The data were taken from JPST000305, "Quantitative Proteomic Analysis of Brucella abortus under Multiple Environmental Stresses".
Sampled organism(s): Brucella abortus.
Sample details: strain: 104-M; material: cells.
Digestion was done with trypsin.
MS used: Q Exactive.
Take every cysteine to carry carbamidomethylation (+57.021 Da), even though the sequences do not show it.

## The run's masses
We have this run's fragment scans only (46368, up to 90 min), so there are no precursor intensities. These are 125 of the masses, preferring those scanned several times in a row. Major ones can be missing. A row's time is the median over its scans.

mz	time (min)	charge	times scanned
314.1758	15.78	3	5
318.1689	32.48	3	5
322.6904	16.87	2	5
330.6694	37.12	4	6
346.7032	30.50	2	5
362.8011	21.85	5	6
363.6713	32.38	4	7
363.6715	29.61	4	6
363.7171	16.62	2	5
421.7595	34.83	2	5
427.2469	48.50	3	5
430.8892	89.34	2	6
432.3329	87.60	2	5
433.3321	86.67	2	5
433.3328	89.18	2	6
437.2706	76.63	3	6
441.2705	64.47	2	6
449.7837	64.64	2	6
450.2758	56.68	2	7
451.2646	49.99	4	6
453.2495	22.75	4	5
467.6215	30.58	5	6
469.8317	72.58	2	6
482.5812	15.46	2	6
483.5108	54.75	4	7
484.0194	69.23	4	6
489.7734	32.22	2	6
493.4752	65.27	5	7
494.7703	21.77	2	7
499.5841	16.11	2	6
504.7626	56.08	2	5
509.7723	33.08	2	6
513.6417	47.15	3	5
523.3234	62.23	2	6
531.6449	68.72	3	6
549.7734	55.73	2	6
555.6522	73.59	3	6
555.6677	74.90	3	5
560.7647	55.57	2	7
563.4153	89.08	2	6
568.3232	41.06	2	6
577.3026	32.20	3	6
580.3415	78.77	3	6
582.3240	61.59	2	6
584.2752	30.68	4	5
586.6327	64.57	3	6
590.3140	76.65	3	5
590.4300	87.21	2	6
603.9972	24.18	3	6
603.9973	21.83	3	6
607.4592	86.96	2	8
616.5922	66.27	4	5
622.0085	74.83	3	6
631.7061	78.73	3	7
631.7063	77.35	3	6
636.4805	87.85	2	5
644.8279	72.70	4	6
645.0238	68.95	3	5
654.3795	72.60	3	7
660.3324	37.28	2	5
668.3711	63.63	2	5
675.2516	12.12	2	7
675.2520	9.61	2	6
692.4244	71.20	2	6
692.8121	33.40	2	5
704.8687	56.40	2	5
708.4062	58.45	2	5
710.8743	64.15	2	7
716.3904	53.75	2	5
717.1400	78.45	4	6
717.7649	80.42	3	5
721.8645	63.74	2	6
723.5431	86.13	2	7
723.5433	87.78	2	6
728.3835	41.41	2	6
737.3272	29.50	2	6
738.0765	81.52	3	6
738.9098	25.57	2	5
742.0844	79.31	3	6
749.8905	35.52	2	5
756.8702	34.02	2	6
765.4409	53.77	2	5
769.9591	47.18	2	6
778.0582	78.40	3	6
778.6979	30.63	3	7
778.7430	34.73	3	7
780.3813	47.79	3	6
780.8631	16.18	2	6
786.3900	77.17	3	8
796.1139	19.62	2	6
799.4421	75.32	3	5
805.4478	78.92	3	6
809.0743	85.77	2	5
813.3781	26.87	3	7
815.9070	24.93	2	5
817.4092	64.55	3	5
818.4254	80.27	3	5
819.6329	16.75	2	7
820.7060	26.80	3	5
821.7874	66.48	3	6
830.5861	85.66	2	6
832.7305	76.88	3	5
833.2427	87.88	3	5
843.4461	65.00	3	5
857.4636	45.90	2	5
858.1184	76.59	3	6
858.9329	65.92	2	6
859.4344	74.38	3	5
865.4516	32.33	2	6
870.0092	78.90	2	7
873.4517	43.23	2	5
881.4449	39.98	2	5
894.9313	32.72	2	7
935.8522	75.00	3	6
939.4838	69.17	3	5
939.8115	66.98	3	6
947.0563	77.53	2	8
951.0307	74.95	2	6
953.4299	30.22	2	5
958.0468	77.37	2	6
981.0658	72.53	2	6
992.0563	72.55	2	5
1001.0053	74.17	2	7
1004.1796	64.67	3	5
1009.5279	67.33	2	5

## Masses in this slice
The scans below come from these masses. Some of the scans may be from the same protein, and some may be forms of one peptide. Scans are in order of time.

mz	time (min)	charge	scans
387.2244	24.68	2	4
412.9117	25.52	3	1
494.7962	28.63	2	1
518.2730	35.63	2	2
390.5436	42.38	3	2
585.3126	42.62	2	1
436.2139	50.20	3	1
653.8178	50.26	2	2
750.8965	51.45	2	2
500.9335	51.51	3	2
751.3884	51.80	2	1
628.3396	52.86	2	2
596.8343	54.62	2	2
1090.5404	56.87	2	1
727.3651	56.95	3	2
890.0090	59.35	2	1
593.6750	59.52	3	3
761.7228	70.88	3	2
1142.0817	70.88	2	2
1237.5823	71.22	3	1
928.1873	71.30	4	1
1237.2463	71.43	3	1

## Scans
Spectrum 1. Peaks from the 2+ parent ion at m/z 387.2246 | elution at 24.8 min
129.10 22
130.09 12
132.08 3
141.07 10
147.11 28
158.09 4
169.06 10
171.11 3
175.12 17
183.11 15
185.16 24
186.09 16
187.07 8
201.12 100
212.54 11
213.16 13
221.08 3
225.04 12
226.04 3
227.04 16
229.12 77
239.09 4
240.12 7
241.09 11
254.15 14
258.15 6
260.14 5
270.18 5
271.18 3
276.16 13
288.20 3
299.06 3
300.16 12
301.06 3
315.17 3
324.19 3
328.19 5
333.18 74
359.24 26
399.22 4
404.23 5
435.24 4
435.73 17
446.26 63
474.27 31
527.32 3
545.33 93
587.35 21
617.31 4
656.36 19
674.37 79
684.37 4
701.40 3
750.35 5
Peptide matches:
1. VEVLGEK (high)
Matched peaks: 201.12: a2+ | 545.33: y5+ | 674.37: y6+ | 229.12: b2+ | 333.18: y3+ | 446.26: y4+ | 147.11: y1+ | 129.10: y1-H2O+ | 656.36: y6-H2O+ | 276.16: y2+ | 213.16: int. VL | 300.16: int. LGE | 130.09: y1-NH3+ | 169.06: int. GE-H2O | 187.07: int. GE | 258.15: y2-H2O+ | 270.18: int. VLG | 328.19: b3+ | 315.17: y3-H2O+ | 171.11: int. LG | 527.32: y5-H2O+

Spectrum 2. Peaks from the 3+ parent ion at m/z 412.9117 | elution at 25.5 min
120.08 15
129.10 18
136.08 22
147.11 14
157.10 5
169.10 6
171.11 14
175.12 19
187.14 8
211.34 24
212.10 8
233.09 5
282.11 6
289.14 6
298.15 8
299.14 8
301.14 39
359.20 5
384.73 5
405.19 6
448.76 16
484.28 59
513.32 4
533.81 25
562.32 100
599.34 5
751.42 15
Peptide matches:
1. LGVAQGSVRPPR (high)
Matched peaks: 562.32: y11++ | 484.28: y9++ | 533.81: y10++ | 175.12: y1+ | 129.10: int. GV-CO | 448.76: y8++ | 751.42: y7-NH3+ | 171.11: b2+ | 384.73: y7++ | 157.10: int. GV

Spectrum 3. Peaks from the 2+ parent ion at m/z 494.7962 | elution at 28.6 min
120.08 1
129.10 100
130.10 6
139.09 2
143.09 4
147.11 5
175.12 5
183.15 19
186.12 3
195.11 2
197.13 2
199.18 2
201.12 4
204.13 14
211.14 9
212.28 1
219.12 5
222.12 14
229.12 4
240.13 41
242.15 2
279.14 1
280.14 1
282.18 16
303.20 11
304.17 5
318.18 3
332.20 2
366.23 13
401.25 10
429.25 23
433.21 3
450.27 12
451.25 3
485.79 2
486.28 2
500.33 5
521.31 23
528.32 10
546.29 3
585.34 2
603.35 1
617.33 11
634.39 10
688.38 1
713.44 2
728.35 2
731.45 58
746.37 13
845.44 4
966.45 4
Peptide matches:
1. EKPIAFVGK (high)
Matched peaks: 129.10: y1-H2O+ | 731.45: y7+ | 240.13: b2-H2O+ | 521.31: y5+ | 429.25: int. PIAF | 282.18: int. PIA | 204.13: y2+ | 366.23: y7++ | 450.27: y4+ | 303.20: y3+ | 528.32: int. PIAFV | 634.39: y6+ | 304.17: int. FVG | 147.11: y1+ | 451.25: b4-NH3+ | 186.12: y2-H2O+ | 318.18: int. AFV | 486.28: precursor-NH3++ | 585.34: int. PIAFVG | 485.79: precursor-H2O++ | 332.20: int. IAF | 120.08: immonium F
Likely interfering peptide: AAVEALEER [z=2] - 175.12: y1+ | 242.15: b3+ | 433.21: y3+ | 546.29: y4+ | 617.33: y5+ | 746.37: y6+ | 845.44: y7+

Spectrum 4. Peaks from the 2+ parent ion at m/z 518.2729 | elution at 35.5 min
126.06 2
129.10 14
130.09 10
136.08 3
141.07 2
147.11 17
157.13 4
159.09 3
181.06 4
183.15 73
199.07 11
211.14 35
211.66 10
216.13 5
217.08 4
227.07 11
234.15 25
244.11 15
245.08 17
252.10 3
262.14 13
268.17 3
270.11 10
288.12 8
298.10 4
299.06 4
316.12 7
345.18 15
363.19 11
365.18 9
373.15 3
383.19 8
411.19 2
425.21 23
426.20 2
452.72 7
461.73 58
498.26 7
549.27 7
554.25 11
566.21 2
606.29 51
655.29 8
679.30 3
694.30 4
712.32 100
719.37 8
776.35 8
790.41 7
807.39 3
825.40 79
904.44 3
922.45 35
Peptide matches:
1. LPLGTEYDK (high)
Matched peaks: 712.32: y6+ | 825.40: y7+ | 183.15: a2+ | 461.73: y8++ | 211.14: b2+ | 922.45: y8+ | 425.21: y3+ | 147.11: y1+ | 129.10: y1-H2O+ | 262.14: y2+ | 554.25: y4+ | 130.09: y1-NH3+ | 270.11: int. GTE-H2O | 655.29: y5+ | 288.12: int. GTE | 452.72: y8-H2O++ | 498.26: int. PLGTE | 694.30: y6-H2O+ | 268.17: int. PLG | 904.44: y8-H2O+ | 136.08: immonium Y | 807.39: y7-H2O+
Likely interfering peptide: EDAIGWESK [z=2] - 234.15: y2+ | 316.12: b3+ | 363.19: y3+ | 549.27: y4+ | 606.29: y5+ | 719.37: y6+ | 790.41: y7+

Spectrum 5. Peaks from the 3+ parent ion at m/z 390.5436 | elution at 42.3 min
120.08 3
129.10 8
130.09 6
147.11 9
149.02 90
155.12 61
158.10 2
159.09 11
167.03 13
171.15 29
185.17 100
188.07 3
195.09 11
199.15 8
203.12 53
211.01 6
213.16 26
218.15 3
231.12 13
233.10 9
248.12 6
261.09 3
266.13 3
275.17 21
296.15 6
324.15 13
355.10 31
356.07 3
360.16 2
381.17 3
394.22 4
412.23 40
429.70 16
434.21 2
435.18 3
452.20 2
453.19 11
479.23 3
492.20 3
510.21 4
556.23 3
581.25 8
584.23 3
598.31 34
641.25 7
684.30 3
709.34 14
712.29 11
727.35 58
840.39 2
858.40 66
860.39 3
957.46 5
Peptide matches:
1. LVVMEWHGAK (high)
Matched peaks: 185.17: a2+ | 858.40: y7+ | 727.35: y6+ | 203.12: int. VM-CO | 412.23: y4+ | 598.31: y5+ | 171.15: int. VV-CO | 213.16: b2+ | 275.17: y3+ | 429.70: y7++ | 709.34: y6-H2O+ | 324.15: int. WH | 231.12: int. VM | 159.09: immonium W | 195.09: int. HG | 453.19: int. EWH | 147.11: y1+ | 233.10: int. ME-CO | 199.15: int. VV | 129.10: y1-H2O+ | 130.09: y1-NH3+ | 296.15: int. WH-CO | 957.46: y8+ | 394.22: y4-H2O+ | 510.21: int. EWHG | 435.18: int. EWH-H2O | 584.23: int. MEWH | 218.15: y2+ | 266.13: int. HGA | 261.09: int. ME | 479.23: y8++ | 381.17: int. WHG | 840.39: y7-H2O+ | 452.20: int. WHGA | 360.16: int. VME

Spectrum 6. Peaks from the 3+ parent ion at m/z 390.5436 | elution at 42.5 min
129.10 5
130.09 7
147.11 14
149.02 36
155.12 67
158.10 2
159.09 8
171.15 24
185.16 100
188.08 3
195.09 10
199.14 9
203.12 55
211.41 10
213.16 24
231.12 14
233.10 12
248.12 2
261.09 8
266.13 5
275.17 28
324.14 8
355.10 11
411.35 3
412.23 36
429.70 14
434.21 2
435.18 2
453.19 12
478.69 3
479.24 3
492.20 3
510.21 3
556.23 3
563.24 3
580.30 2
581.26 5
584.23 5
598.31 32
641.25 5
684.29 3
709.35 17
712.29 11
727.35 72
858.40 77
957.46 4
The same precursor as scan 5 and at about the same time. Recurring here: that scan's y3+, y4+, y5+, y6+, y7+, y7++, y8+ and y8++.
Peptide matches:
1. LVVMEWHGAK (high)
Matched peaks: 185.16: a2+ | 858.40: y7+ | 727.35: y6+ | 203.12: int. VM-CO | 412.23: y4+ | 598.31: y5+ | 275.17: y3+ | 213.16: b2+ | 171.15: int. VV-CO | 709.35: y6-H2O+ | 429.70: y7++ | 231.12: int. VM | 147.11: y1+ | 453.19: int. EWH | 233.10: int. ME-CO | 195.09: int. HG | 199.14: int. VV | 159.09: immonium W | 261.09: int. ME | 324.14: int. WH | 130.09: y1-NH3+ | 129.10: y1-H2O+ | 266.13: int. HGA | 584.23: int. MEWH | 957.46: y8+ | 510.21: int. EWHG | 479.24: y8++ | 435.18: int. EWH-H2O

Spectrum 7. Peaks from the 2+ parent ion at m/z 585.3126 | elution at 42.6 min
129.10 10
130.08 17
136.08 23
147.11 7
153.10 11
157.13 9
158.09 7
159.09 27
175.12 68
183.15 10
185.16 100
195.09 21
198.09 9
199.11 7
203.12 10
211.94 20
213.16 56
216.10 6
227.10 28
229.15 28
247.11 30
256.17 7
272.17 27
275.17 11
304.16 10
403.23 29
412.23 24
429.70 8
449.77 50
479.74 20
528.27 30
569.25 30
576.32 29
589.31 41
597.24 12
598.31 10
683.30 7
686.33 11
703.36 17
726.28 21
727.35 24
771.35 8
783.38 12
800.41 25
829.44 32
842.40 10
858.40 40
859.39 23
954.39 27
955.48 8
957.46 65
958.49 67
The same neutral mass as scan 5, in a different charge state and at about the same time. Recurring here: scan 5's y1+, y3+, y4+, y5+, y6+, y7+, y7++ and y8+.
Peptide matches:
1. LVVMEWHGAK (high)
Matched peaks: 185.16: a2+ | 957.46: y8+ | 213.16: b2+ | 858.40: y7+ | 576.32: precursor-H2O++ | 159.09: immonium W | 412.23: y4+ | 727.35: y6+ | 275.17: y3+ | 129.10: y1-H2O+ | 598.31: y5+ | 429.70: y7++ | 147.11: y1+

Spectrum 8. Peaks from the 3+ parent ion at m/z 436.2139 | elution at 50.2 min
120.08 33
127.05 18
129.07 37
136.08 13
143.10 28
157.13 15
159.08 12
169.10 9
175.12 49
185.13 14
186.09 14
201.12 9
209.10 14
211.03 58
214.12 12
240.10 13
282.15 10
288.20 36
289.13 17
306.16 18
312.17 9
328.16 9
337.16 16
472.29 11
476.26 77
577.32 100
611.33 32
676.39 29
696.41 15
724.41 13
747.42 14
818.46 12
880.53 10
Peptide matches:
1. GDMGGAAAVTGLMR (high)
Matched peaks: 577.32: y5+ | 476.26: y4+ | 175.12: y1+ | 129.07: int. GA | 676.39: y6+ | 306.16: y2+ | 289.13: y2-NH3+ | 186.09: int. GGA | 747.42: y7+ | 818.46: y8+ | 214.12: int. AAA | 159.08: int. TG | 201.12: int. VT

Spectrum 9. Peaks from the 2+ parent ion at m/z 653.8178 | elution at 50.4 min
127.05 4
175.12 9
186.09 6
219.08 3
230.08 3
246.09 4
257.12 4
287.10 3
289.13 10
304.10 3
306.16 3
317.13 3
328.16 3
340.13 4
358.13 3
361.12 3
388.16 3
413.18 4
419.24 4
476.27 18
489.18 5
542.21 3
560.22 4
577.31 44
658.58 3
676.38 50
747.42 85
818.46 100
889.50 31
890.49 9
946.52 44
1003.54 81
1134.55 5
Same neutral mass as scan 8, in a different charge state and at about the same time. The peaks in common include scan 8's y1+, y2+, y4+, y5+, y6+, y7+ and y8+.
Peptide matches:
1. GDMGGAAAVTGLMR (high)
Matched peaks: 818.46: y8+ | 747.42: y7+ | 1003.54: y11+ | 676.38: y6+ | 946.52: y10+ | 577.31: y5+ | 889.50: y9+ | 476.27: y4+ | 289.13: y2-NH3+ | 175.12: y1+ | 186.09: int. GGA | 489.18: b6+ | 257.12: int. GGAA | 419.24: y3+ | 560.22: b7+ | 246.09: int. MGG | 317.13: int. MGGA | 542.21: b7-H2O+ | 306.16: y2+ | 361.12: b4+ | 304.10: b3+

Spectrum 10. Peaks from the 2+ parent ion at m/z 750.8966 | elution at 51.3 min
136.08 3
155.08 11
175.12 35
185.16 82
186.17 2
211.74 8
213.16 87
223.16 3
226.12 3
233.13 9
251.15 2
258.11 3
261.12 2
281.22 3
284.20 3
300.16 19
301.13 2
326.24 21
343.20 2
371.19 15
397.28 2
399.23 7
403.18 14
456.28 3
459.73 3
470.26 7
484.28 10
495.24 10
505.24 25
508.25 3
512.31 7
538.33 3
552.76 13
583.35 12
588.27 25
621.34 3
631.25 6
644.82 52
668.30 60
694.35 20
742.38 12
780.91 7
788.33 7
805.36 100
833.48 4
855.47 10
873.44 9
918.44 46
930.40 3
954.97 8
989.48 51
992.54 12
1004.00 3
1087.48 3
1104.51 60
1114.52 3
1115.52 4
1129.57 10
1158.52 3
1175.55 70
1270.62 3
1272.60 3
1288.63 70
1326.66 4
Peptide matches:
1. LVLADALHYTNDR (high)
Matched peaks: 805.36: y6+ | 213.16: b2+ | 1288.63: y11+ | 1175.55: y10+ | 668.30: y5+ | 1104.51: y9+ | 644.82: y11++ | 989.48: y8+ | 918.44: y7+ | 175.12: y1+ | 505.24: y4+ | 588.27: y10++ | 326.24: b3+ | 694.35: y12++ | 300.16: int. LAD | 371.19: int. LADA | 403.18: y6++ | 552.76: y9++ | 742.38: precursor-NH3++ | 583.35: b6+ | 495.24: y8++ | 399.23: int. VLAD | 512.31: b5+ | 788.33: y6-NH3+ | 1326.66: b12+ | 136.08: immonium Y | 1270.62: y11-H2O+ | 1087.48: y9-NH3+ | 459.73: y7++ | 284.20: int. VLA | 258.11: int. ADA | 1158.52: y10-NH3+ | 223.16: int. LH-CO | 397.28: b4+ | 251.15: int. LH | 301.13: int. HY

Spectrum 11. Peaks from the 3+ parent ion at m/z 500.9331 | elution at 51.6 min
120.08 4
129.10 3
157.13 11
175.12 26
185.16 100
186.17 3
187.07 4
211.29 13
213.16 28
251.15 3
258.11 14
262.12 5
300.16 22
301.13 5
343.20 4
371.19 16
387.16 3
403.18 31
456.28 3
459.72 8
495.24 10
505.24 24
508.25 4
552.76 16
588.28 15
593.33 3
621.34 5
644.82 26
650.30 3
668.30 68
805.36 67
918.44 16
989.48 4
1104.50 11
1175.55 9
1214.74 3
The same neutral mass as scan 10, at another charge and at about the same time. The peaks in common include that scan's y7++, y8+, y8++, y9+, y9++, y10+, y10++ and y11++.
Peptide matches:
1. LVLADALHYTNDR (high)
Matched peaks: 668.30: y5+ | 805.36: y6+ | 403.18: y6++ | 213.16: b2+ | 644.82: y11++ | 175.12: y1+ | 505.24: y4+ | 300.16: int. LAD | 371.19: int. LADA | 552.76: y9++ | 918.44: y7+ | 588.28: y10++ | 258.11: int. ADA | 1104.50: y9+ | 495.24: y8++ | 1175.55: y10+ | 459.72: y7++ | 301.13: int. HY | 989.48: y8+ | 187.07: int. AD | 251.15: int. LH | 650.30: y5-H2O+ | 387.16: y3-NH3+

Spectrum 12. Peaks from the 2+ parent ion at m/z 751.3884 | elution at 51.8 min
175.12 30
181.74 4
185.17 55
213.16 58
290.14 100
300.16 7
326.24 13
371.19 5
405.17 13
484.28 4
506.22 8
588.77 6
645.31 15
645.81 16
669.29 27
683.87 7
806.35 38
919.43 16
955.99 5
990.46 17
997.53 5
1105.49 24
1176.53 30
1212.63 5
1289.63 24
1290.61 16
Compared with scan 10, this peptide measures about 0.98 Da heavier. Recurring here: that scan's b2+, b3+ and y1+. Moved by the same mass: scan 10's y4+ to 506.22, y5+ to 669.29, y6+ to 806.35, y7+ to 919.43, y8+ to 990.46.
Peptide matches:
1. LVLADALHYTN(deam)DR (high)
Matched peaks: 290.14: y2+ | 213.16: b2+ | 185.17: a2+ | 806.35: y6+ | 175.12: y1+ | 1176.53: y10+ | 669.29: y5+ | 1105.49: y9+ | 1289.63: y11+ | 990.46: y8+ | 645.81: y11++ isotope | 919.43: y7+ | 645.31: y11++ | 405.17: y3+ | 326.24: b3+ | 506.22: y4+ | 300.16: int. LAD | 588.77: y10++ | 1212.63: b11+ | 371.19: int. LADA

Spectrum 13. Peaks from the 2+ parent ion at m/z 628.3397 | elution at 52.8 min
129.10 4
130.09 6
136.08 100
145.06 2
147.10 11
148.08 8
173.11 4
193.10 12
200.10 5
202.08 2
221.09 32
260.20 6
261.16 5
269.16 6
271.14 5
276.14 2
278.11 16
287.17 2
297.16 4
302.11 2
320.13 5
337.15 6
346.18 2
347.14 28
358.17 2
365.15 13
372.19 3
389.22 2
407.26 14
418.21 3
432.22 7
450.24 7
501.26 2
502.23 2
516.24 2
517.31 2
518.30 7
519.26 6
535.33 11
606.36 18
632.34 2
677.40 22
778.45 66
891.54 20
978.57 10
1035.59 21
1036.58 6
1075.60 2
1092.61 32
Peptide matches:
1. YGGSITAAQFLK (high)
Matched peaks: 136.08: immonium Y | 778.45: y7+ | 221.09: b2+ | 1092.61: y11+ | 347.14: b4-H2O+ | 677.40: y6+ | 1035.59: y10+ | 891.54: y8+ | 606.36: y5+ | 278.11: b3+ | 407.26: y3+ | 365.15: b4+ | 193.10: a2+ | 535.33: y4+ | 978.57: y9+ | 518.30: y10++ | 337.15: a4+ | 260.20: y2+ | 130.09: y1-NH3+ | 200.10: int. AQ | 261.16: int. FL | 271.14: int. AAQ | 129.10: y1-H2O+ | 372.19: int. TAAQ | 418.21: int. AAQF | 517.31: y4-H2O+ | 145.06: int. GS | 202.08: int. GGS | 276.14: int. QF | 389.22: int. QFL

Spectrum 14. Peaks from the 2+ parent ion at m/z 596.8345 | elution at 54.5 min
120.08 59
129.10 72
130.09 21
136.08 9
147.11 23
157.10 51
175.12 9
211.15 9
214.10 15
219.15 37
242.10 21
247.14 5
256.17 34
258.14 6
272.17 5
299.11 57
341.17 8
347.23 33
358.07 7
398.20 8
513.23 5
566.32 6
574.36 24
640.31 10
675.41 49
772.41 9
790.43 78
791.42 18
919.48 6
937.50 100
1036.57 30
Peptide matches:
1. GVVFDTGGISIK (high)
Matched peaks: 937.50: y9+ | 790.43: y8+ | 129.10: a2+ | 120.08: immonium F | 157.10: b2+ | 675.41: y7+ | 219.15: int. VF-CO | 256.17: b3+ | 347.23: y3+ | 1036.57: y10+ | 574.36: y6+ | 147.11: y1+ | 258.14: int. GIS | 247.14: int. VF

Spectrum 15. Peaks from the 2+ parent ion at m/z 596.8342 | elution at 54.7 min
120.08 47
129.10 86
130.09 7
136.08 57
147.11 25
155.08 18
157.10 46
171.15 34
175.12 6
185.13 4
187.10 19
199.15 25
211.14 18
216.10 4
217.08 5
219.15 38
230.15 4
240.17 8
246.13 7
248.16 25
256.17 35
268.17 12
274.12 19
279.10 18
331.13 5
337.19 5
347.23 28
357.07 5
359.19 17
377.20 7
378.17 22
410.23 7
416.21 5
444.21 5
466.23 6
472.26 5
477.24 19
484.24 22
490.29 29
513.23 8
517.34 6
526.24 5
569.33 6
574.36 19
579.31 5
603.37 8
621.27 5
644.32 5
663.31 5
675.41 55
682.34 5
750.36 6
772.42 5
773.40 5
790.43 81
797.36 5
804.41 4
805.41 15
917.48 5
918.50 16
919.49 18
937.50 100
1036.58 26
The same precursor as scan 14 and at about the same time. Recurring here: scan 14's b3+, y1+, y3+, y6+, y7+, y8+, y9+ and y10+.
Peptide matches:
1. GVVFDTGGISIK (high)
Matched peaks: 937.50: y9+ | 129.10: a2+ | 790.43: y8+ | 675.41: y7+ | 120.08: immonium F | 157.10: b2+ | 256.17: b3+ | 347.23: y3+ | 1036.58: y10+ | 147.11: y1+ | 574.36: y6+ | 919.49: y9-H2O+ | 130.09: y1-NH3+ | 517.34: y5+ | 773.40: y8-NH3+ | 331.13: int. DTGG | 217.08: int. DT | 772.42: y8-H2O+ | 216.10: int. TGG

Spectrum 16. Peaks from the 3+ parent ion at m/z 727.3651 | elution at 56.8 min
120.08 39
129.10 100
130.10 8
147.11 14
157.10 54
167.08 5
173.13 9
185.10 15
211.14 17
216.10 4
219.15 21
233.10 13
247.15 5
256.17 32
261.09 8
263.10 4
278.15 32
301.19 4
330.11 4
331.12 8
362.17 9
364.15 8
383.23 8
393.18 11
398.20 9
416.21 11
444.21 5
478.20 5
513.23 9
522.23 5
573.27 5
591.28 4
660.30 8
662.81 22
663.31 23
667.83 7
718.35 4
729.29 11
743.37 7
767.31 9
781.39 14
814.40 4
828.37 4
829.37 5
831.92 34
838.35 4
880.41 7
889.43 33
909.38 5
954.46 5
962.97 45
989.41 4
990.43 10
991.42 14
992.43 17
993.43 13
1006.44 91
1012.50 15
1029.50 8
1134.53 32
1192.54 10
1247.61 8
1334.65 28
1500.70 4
Against scan 14, this peptide measures about 987.42 Da heavier. The peaks in common include that scan's b2+, b3+ and y1+. Shifted by that mass: scan 14's y3+ to 1334.65 (y12+ here).
Peptide matches:
1. GVVFDTGGISIKPAANMEDMK (high)
Matched peaks: 129.10: a2+ | 1006.44: y9+ | 157.10: b2+ | 962.97: y18++ | 120.08: immonium F | 831.92: y16++ | 889.43: y17++ | 1134.53: y10+ | 278.15: y2+ | 256.17: b3+ | 1334.65: y12+ | 219.15: int. VF-CO | 1012.50: y19++ | 147.11: y1+ | 781.39: y15++ | 233.10: int. ME-CO | 393.18: y3+ | 362.17: int. VFD | 767.31: y6+ | 1247.61: y11+ | 331.12: int. DTGG | 364.15: int. FDT | 261.09: int. ME | 667.83: y12++ | 880.41: y17-H2O++ | 247.15: int. VF | 954.46: y18-NH3++ | 909.38: y8+ | 522.23: y4+ | 838.35: y7+ | 989.41: y9-NH3+ | 263.10: int. FD | 216.10: int. TGG

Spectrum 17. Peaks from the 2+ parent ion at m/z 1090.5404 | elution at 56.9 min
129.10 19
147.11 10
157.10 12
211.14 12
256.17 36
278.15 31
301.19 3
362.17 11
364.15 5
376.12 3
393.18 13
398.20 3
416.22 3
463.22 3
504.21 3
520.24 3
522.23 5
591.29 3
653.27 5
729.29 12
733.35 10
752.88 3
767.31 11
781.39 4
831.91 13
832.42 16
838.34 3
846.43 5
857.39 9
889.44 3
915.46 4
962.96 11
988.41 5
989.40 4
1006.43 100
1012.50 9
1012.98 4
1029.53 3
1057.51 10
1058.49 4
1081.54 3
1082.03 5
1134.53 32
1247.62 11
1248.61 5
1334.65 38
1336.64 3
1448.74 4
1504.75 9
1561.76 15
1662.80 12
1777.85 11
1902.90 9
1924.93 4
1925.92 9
Same neutral mass as scan 16, at another charge and at about the same time. Recurring here: scan 16's y10+, y11+, y12+, y15++, y16++, y17++, y18++ and y19++.
Peptide matches:
1. GVVFDTGGISIKPAANMEDMK (high)
Matched peaks: 1006.43: y9+ | 1334.65: y12+ | 256.17: b3+ | 1134.53: y10+ | 278.15: y2+ | 129.10: a2+ | 832.42: y16++ isotope | 1561.76: y15+ | 831.91: y16++ | 393.18: y3+ | 157.10: b2+ | 1662.80: y16+ | 362.17: int. VFD | 1247.62: y11+ | 1777.85: y17+ | 767.31: y6+ | 962.96: y18++ | 147.11: y1+ | 733.35: b8+ | 1902.90: b19+ | 1925.92: y18+ isotope | 1012.50: y19++ | 1504.75: y14+ | 522.23: y4+ | 364.15: int. FDT | 988.41: y9-H2O+ | 653.27: y5+ | 1082.03: precursor-NH3++ | 846.43: b9+ | 915.46: b10-H2O+ | 1924.93: y18+ | 781.39: y15++ | 989.40: y9-NH3+ | 889.44: y17++ | 1081.54: precursor-H2O++ | 752.88: y14++ | 838.34: y7+ | 504.21: y4-H2O+ | 463.22: int. VFDT

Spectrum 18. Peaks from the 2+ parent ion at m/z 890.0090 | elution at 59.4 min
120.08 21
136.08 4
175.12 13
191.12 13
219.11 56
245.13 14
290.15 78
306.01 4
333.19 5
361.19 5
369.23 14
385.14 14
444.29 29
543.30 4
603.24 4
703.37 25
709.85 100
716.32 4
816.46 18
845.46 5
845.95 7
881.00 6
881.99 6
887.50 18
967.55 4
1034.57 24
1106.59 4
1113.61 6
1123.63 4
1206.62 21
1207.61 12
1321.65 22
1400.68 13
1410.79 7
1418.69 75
Peptide matches:
1. LGMGALLGVAQGSVRPPR (fairly high)
Matched peaks: 369.23: y3+ | 175.12: y1+ | 1410.79: b15+ | 881.00: precursor-H2O++ | 1123.63: y11+ | 967.55: y9+ | 543.30: b6+

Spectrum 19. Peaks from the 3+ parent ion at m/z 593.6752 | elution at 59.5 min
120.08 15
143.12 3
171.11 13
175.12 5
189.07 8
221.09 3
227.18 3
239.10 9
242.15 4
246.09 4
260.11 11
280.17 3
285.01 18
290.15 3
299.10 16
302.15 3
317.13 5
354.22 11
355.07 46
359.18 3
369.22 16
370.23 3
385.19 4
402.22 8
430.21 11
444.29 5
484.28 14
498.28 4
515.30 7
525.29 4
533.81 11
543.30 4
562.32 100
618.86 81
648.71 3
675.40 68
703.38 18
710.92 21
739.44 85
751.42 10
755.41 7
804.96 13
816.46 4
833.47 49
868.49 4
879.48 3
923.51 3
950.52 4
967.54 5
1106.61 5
The same neutral mass as scan 18, at another charge and at about the same time. The peaks in common include scan 18's b6+, y1+, y3+ and y9+.
Peptide matches:
1. LGMGALLGVAQGSVRPPR (high)
Matched peaks: 562.32: y11++ | 739.44: y15++ | 618.86: y12++ | 675.40: y13++ | 833.47: y17++ | 710.92: y14++ | 369.22: y3+ | 484.28: y9++ | 804.96: y16++ | 171.11: b2+ | 430.21: b5+ | 533.81: y10++ | 260.11: int. MGA | 751.42: y7-NH3+ | 402.22: a5+ | 189.07: int. GM | 515.30: a6+ | 317.13: int. GMGA | 175.12: y1+ | 967.54: y9+ | 1106.61: y11-NH3+ | 950.52: y9-NH3+ | 242.15: int. GAL | 543.30: b6+ | 246.09: int. GMG | 525.29: b6-H2O+ | 879.48: y8-NH3+ | 143.12: a2+ | 359.18: b4+ | 302.15: b3+ | 227.18: int. LL

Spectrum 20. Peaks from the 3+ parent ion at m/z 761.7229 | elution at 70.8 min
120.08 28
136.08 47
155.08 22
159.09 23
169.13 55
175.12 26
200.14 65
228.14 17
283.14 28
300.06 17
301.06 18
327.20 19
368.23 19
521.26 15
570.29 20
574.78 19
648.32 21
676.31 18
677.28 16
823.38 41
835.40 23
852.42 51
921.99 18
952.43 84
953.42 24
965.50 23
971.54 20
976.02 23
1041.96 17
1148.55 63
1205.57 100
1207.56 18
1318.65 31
Peptide matches:
1. NLVNEPANILGPVEFAEEAEK (high)
Matched peaks: 1205.57: y11+ | 952.43: y8+ | 200.14: a2+ | 1148.55: y10+ | 852.42: b8+ | 823.38: y7+ | 1318.65: y12+ | 283.14: int. PAN | 120.08: immonium F | 965.50: b9+ | 835.40: b8-NH3+ | 155.08: int. GP | 570.29: b5+ | 574.78: y10++ | 327.20: b3+ | 676.31: y6+ | 228.14: b2+

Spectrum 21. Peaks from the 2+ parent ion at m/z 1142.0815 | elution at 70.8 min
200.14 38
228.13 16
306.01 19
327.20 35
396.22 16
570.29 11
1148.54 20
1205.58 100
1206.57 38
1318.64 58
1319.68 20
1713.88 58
The same neutral mass as scan 20, at another charge and at about the same time. Recurring here: scan 20's b2+, b3+, b5+, y10+, y11+ and y12+.
Peptide matches:
1. NLVNEPANILGPVEFAEEAEK (fairly high)
Matched peaks: 1205.58: y11+ | 1713.88: y16+ | 1318.64: y12+ | 200.14: a2+ | 327.20: b3+ | 1148.54: y10+ | 228.13: b2+ | 396.22: int. PANI | 570.29: b5+

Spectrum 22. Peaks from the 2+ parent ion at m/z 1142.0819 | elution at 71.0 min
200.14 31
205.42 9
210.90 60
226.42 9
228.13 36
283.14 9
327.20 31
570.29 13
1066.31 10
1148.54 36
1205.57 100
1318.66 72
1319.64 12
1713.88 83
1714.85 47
The same precursor as scan 21 and at about the same time. Recurring here: scan 21's b2+, b3+, b5+, y10+, y11+, y12+ and y16+.
Peptide matches:
1. NLVNEPANILGPVEFAEEAEK (fairly high)
Matched peaks: 1205.57: y11+ | 1713.88: y16+ | 1318.66: y12+ | 1148.54: y10+ | 228.13: b2+ | 327.20: b3+ | 200.14: a2+ | 570.29: b5+ | 283.14: int. PAN

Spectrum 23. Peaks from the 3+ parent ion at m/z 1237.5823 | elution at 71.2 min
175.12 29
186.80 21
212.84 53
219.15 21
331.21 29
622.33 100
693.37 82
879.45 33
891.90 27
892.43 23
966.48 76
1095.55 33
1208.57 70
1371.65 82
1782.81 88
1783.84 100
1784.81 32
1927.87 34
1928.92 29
Peptide matches:
1. FVGETPWAHLDVAGTAMGSPANEYNQSWASGFGVR selected as M+1 (fairly high)
Matched peaks: 622.33: y6+ | 1783.84: b17+ | 1782.81: y16+ | 1371.65: y12+ | 693.37: y7+ | 966.48: y9+ | 1208.57: y11+ | 1927.87: b19+ | 879.45: y8+ | 175.12: y1+ | 331.21: y3+ | 891.90: y16++ | 892.43: b17++ | 219.15: a2+

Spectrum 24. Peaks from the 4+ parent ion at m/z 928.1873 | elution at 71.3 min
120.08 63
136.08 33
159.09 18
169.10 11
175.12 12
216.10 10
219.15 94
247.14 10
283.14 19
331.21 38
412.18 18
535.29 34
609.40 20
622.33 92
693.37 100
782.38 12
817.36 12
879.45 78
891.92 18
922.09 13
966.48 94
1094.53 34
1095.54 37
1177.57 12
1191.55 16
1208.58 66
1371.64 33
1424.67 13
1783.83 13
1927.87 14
Peptide matches:
1. FVGETPWAHLDVAGTAMGSPANEYNQSWASGFGVR (fairly high)
Matched peaks: 693.37: y7+ | 966.48: y9+ | 219.15: a2+ | 622.33: y6+ | 879.45: y8+ | 1208.58: y11+ | 120.08: immonium F | 331.21: y3+ | 1095.54: y10+ isotope | 535.29: y5+ | 1094.53: y10+ | 1371.64: y12+ | 136.08: immonium Y | 283.14: int. PAN | 891.92: y16++ | 159.09: immonium W | 412.18: int. PANE | 1191.55: y11-NH3+ | 1927.87: b19+ | 1783.83: b17+ | 175.12: y1+ | 782.38: b15-H2O++ | 169.10: int. PA | 216.10: int. QS | 247.14: b2+

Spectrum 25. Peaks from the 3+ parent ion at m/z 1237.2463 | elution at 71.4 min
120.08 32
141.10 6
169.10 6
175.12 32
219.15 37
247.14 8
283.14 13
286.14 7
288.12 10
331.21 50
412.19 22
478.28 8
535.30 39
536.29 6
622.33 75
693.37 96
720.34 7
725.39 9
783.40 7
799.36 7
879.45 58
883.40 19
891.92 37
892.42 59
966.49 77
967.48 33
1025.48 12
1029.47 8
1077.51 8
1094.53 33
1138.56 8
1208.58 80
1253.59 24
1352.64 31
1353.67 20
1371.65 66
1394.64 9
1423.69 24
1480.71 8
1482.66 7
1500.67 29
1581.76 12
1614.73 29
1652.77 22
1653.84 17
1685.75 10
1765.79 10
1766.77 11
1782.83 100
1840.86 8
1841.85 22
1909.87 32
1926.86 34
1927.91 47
Same neutral mass as scan 24, at another charge and at about the same time. The peaks in common include that scan's y6+, y7+, y8+, y9+, y10+, y11+, y12+ and y16++.
Peptide matches:
1. FVGETPWAHLDVAGTAMGSPANEYNQSWASGFGVR (high)
Matched peaks: 1782.83: y16+ | 693.37: y7+ | 1208.58: y11+ | 966.49: y9+ | 622.33: y6+ | 1371.65: y12+ | 892.42: b17++ | 879.45: y8+ | 331.21: y3+ | 1927.91: b19+ | 535.30: y5+ | 891.92: y16++ | 219.15: a2+ | 1926.86: y18+ | 1094.53: y10+ | 175.12: y1+ | 120.08: immonium F | 1909.87: b19-H2O+ | 1352.64: b12+ | 1500.67: y13+ | 1614.73: y14+ | 1423.69: b13+ | 1253.59: b11+ | 412.19: int. PANE | 883.40: y16-NH3++ | 283.14: int. PAN | 1025.48: b9+ | 1581.76: b15+ | 1765.79: y16-NH3+ | 288.12: int. GET | 1685.75: y15+ | 1480.71: b14+ | 1077.51: y10-NH3+ | 247.14: b2+ | 1840.86: b18+ | 478.28: y4+ | 1029.47: y19++ | 1138.56: b10+ | 1482.66: y13-H2O+ | 286.14: int. VGE | 799.36: y14-NH3++ | 169.10: int. PA | 141.10: int. PA-CO

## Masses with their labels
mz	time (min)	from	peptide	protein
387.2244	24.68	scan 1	VEVLGEK	pepA
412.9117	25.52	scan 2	LGVAQGSVRPPR	pepA
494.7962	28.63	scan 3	EKPIAFVGK	pepA
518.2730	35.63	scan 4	LPLGTEYDK	pepA
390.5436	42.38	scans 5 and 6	LVVMEWHGAK	pepA
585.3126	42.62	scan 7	LVVMEWHGAK	pepA
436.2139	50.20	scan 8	GDMGGAAAVTGLMR	pepA
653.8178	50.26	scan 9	GDMGGAAAVTGLMR	pepA
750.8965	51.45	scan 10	LVLADALHYTNDR	pepA
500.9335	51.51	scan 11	LVLADALHYTNDR	pepA
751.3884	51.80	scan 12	LVLADALHYTN(deam)DR	pepA
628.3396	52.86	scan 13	YGGSITAAQFLK	pepA
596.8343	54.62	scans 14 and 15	GVVFDTGGISIK	pepA
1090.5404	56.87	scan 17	GVVFDTGGISIKPAANMEDMK	pepA
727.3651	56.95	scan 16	GVVFDTGGISIKPAANMEDMK	pepA
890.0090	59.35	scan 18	LGMGALLGVAQGSVRPPR	pepA
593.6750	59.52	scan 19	LGMGALLGVAQGSVRPPR	pepA
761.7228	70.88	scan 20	NLVNEPANILGPVEFAEEAEK	pepA
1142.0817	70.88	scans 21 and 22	NLVNEPANILGPVEFAEEAEK	pepA
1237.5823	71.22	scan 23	FVGETPWAHLDVAGTAMGSPANEYNQSWASGFGVR selected as M+1	pepA
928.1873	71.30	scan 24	FVGETPWAHLDVAGTAMGSPANEYNQSWASGFGVR	pepA
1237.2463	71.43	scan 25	FVGETPWAHLDVAGTAMGSPANEYNQSWASGFGVR	pepA

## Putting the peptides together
- Scans 1, 2, 3, 4, 5, 6, 7, 8, 9, 10, 11, 12, 13, 14, 15, 16, 17, 18, 19, 20, 21, 22, 23, 24 and 25: 13 peptides of Probable cytosol aminopeptidase (pepA, Q57E51). These scans cover residues 186-206, 214-220, 225-252, 255-298, 350-362, 414-422, 438-449 and 451-485 of its 497 residues.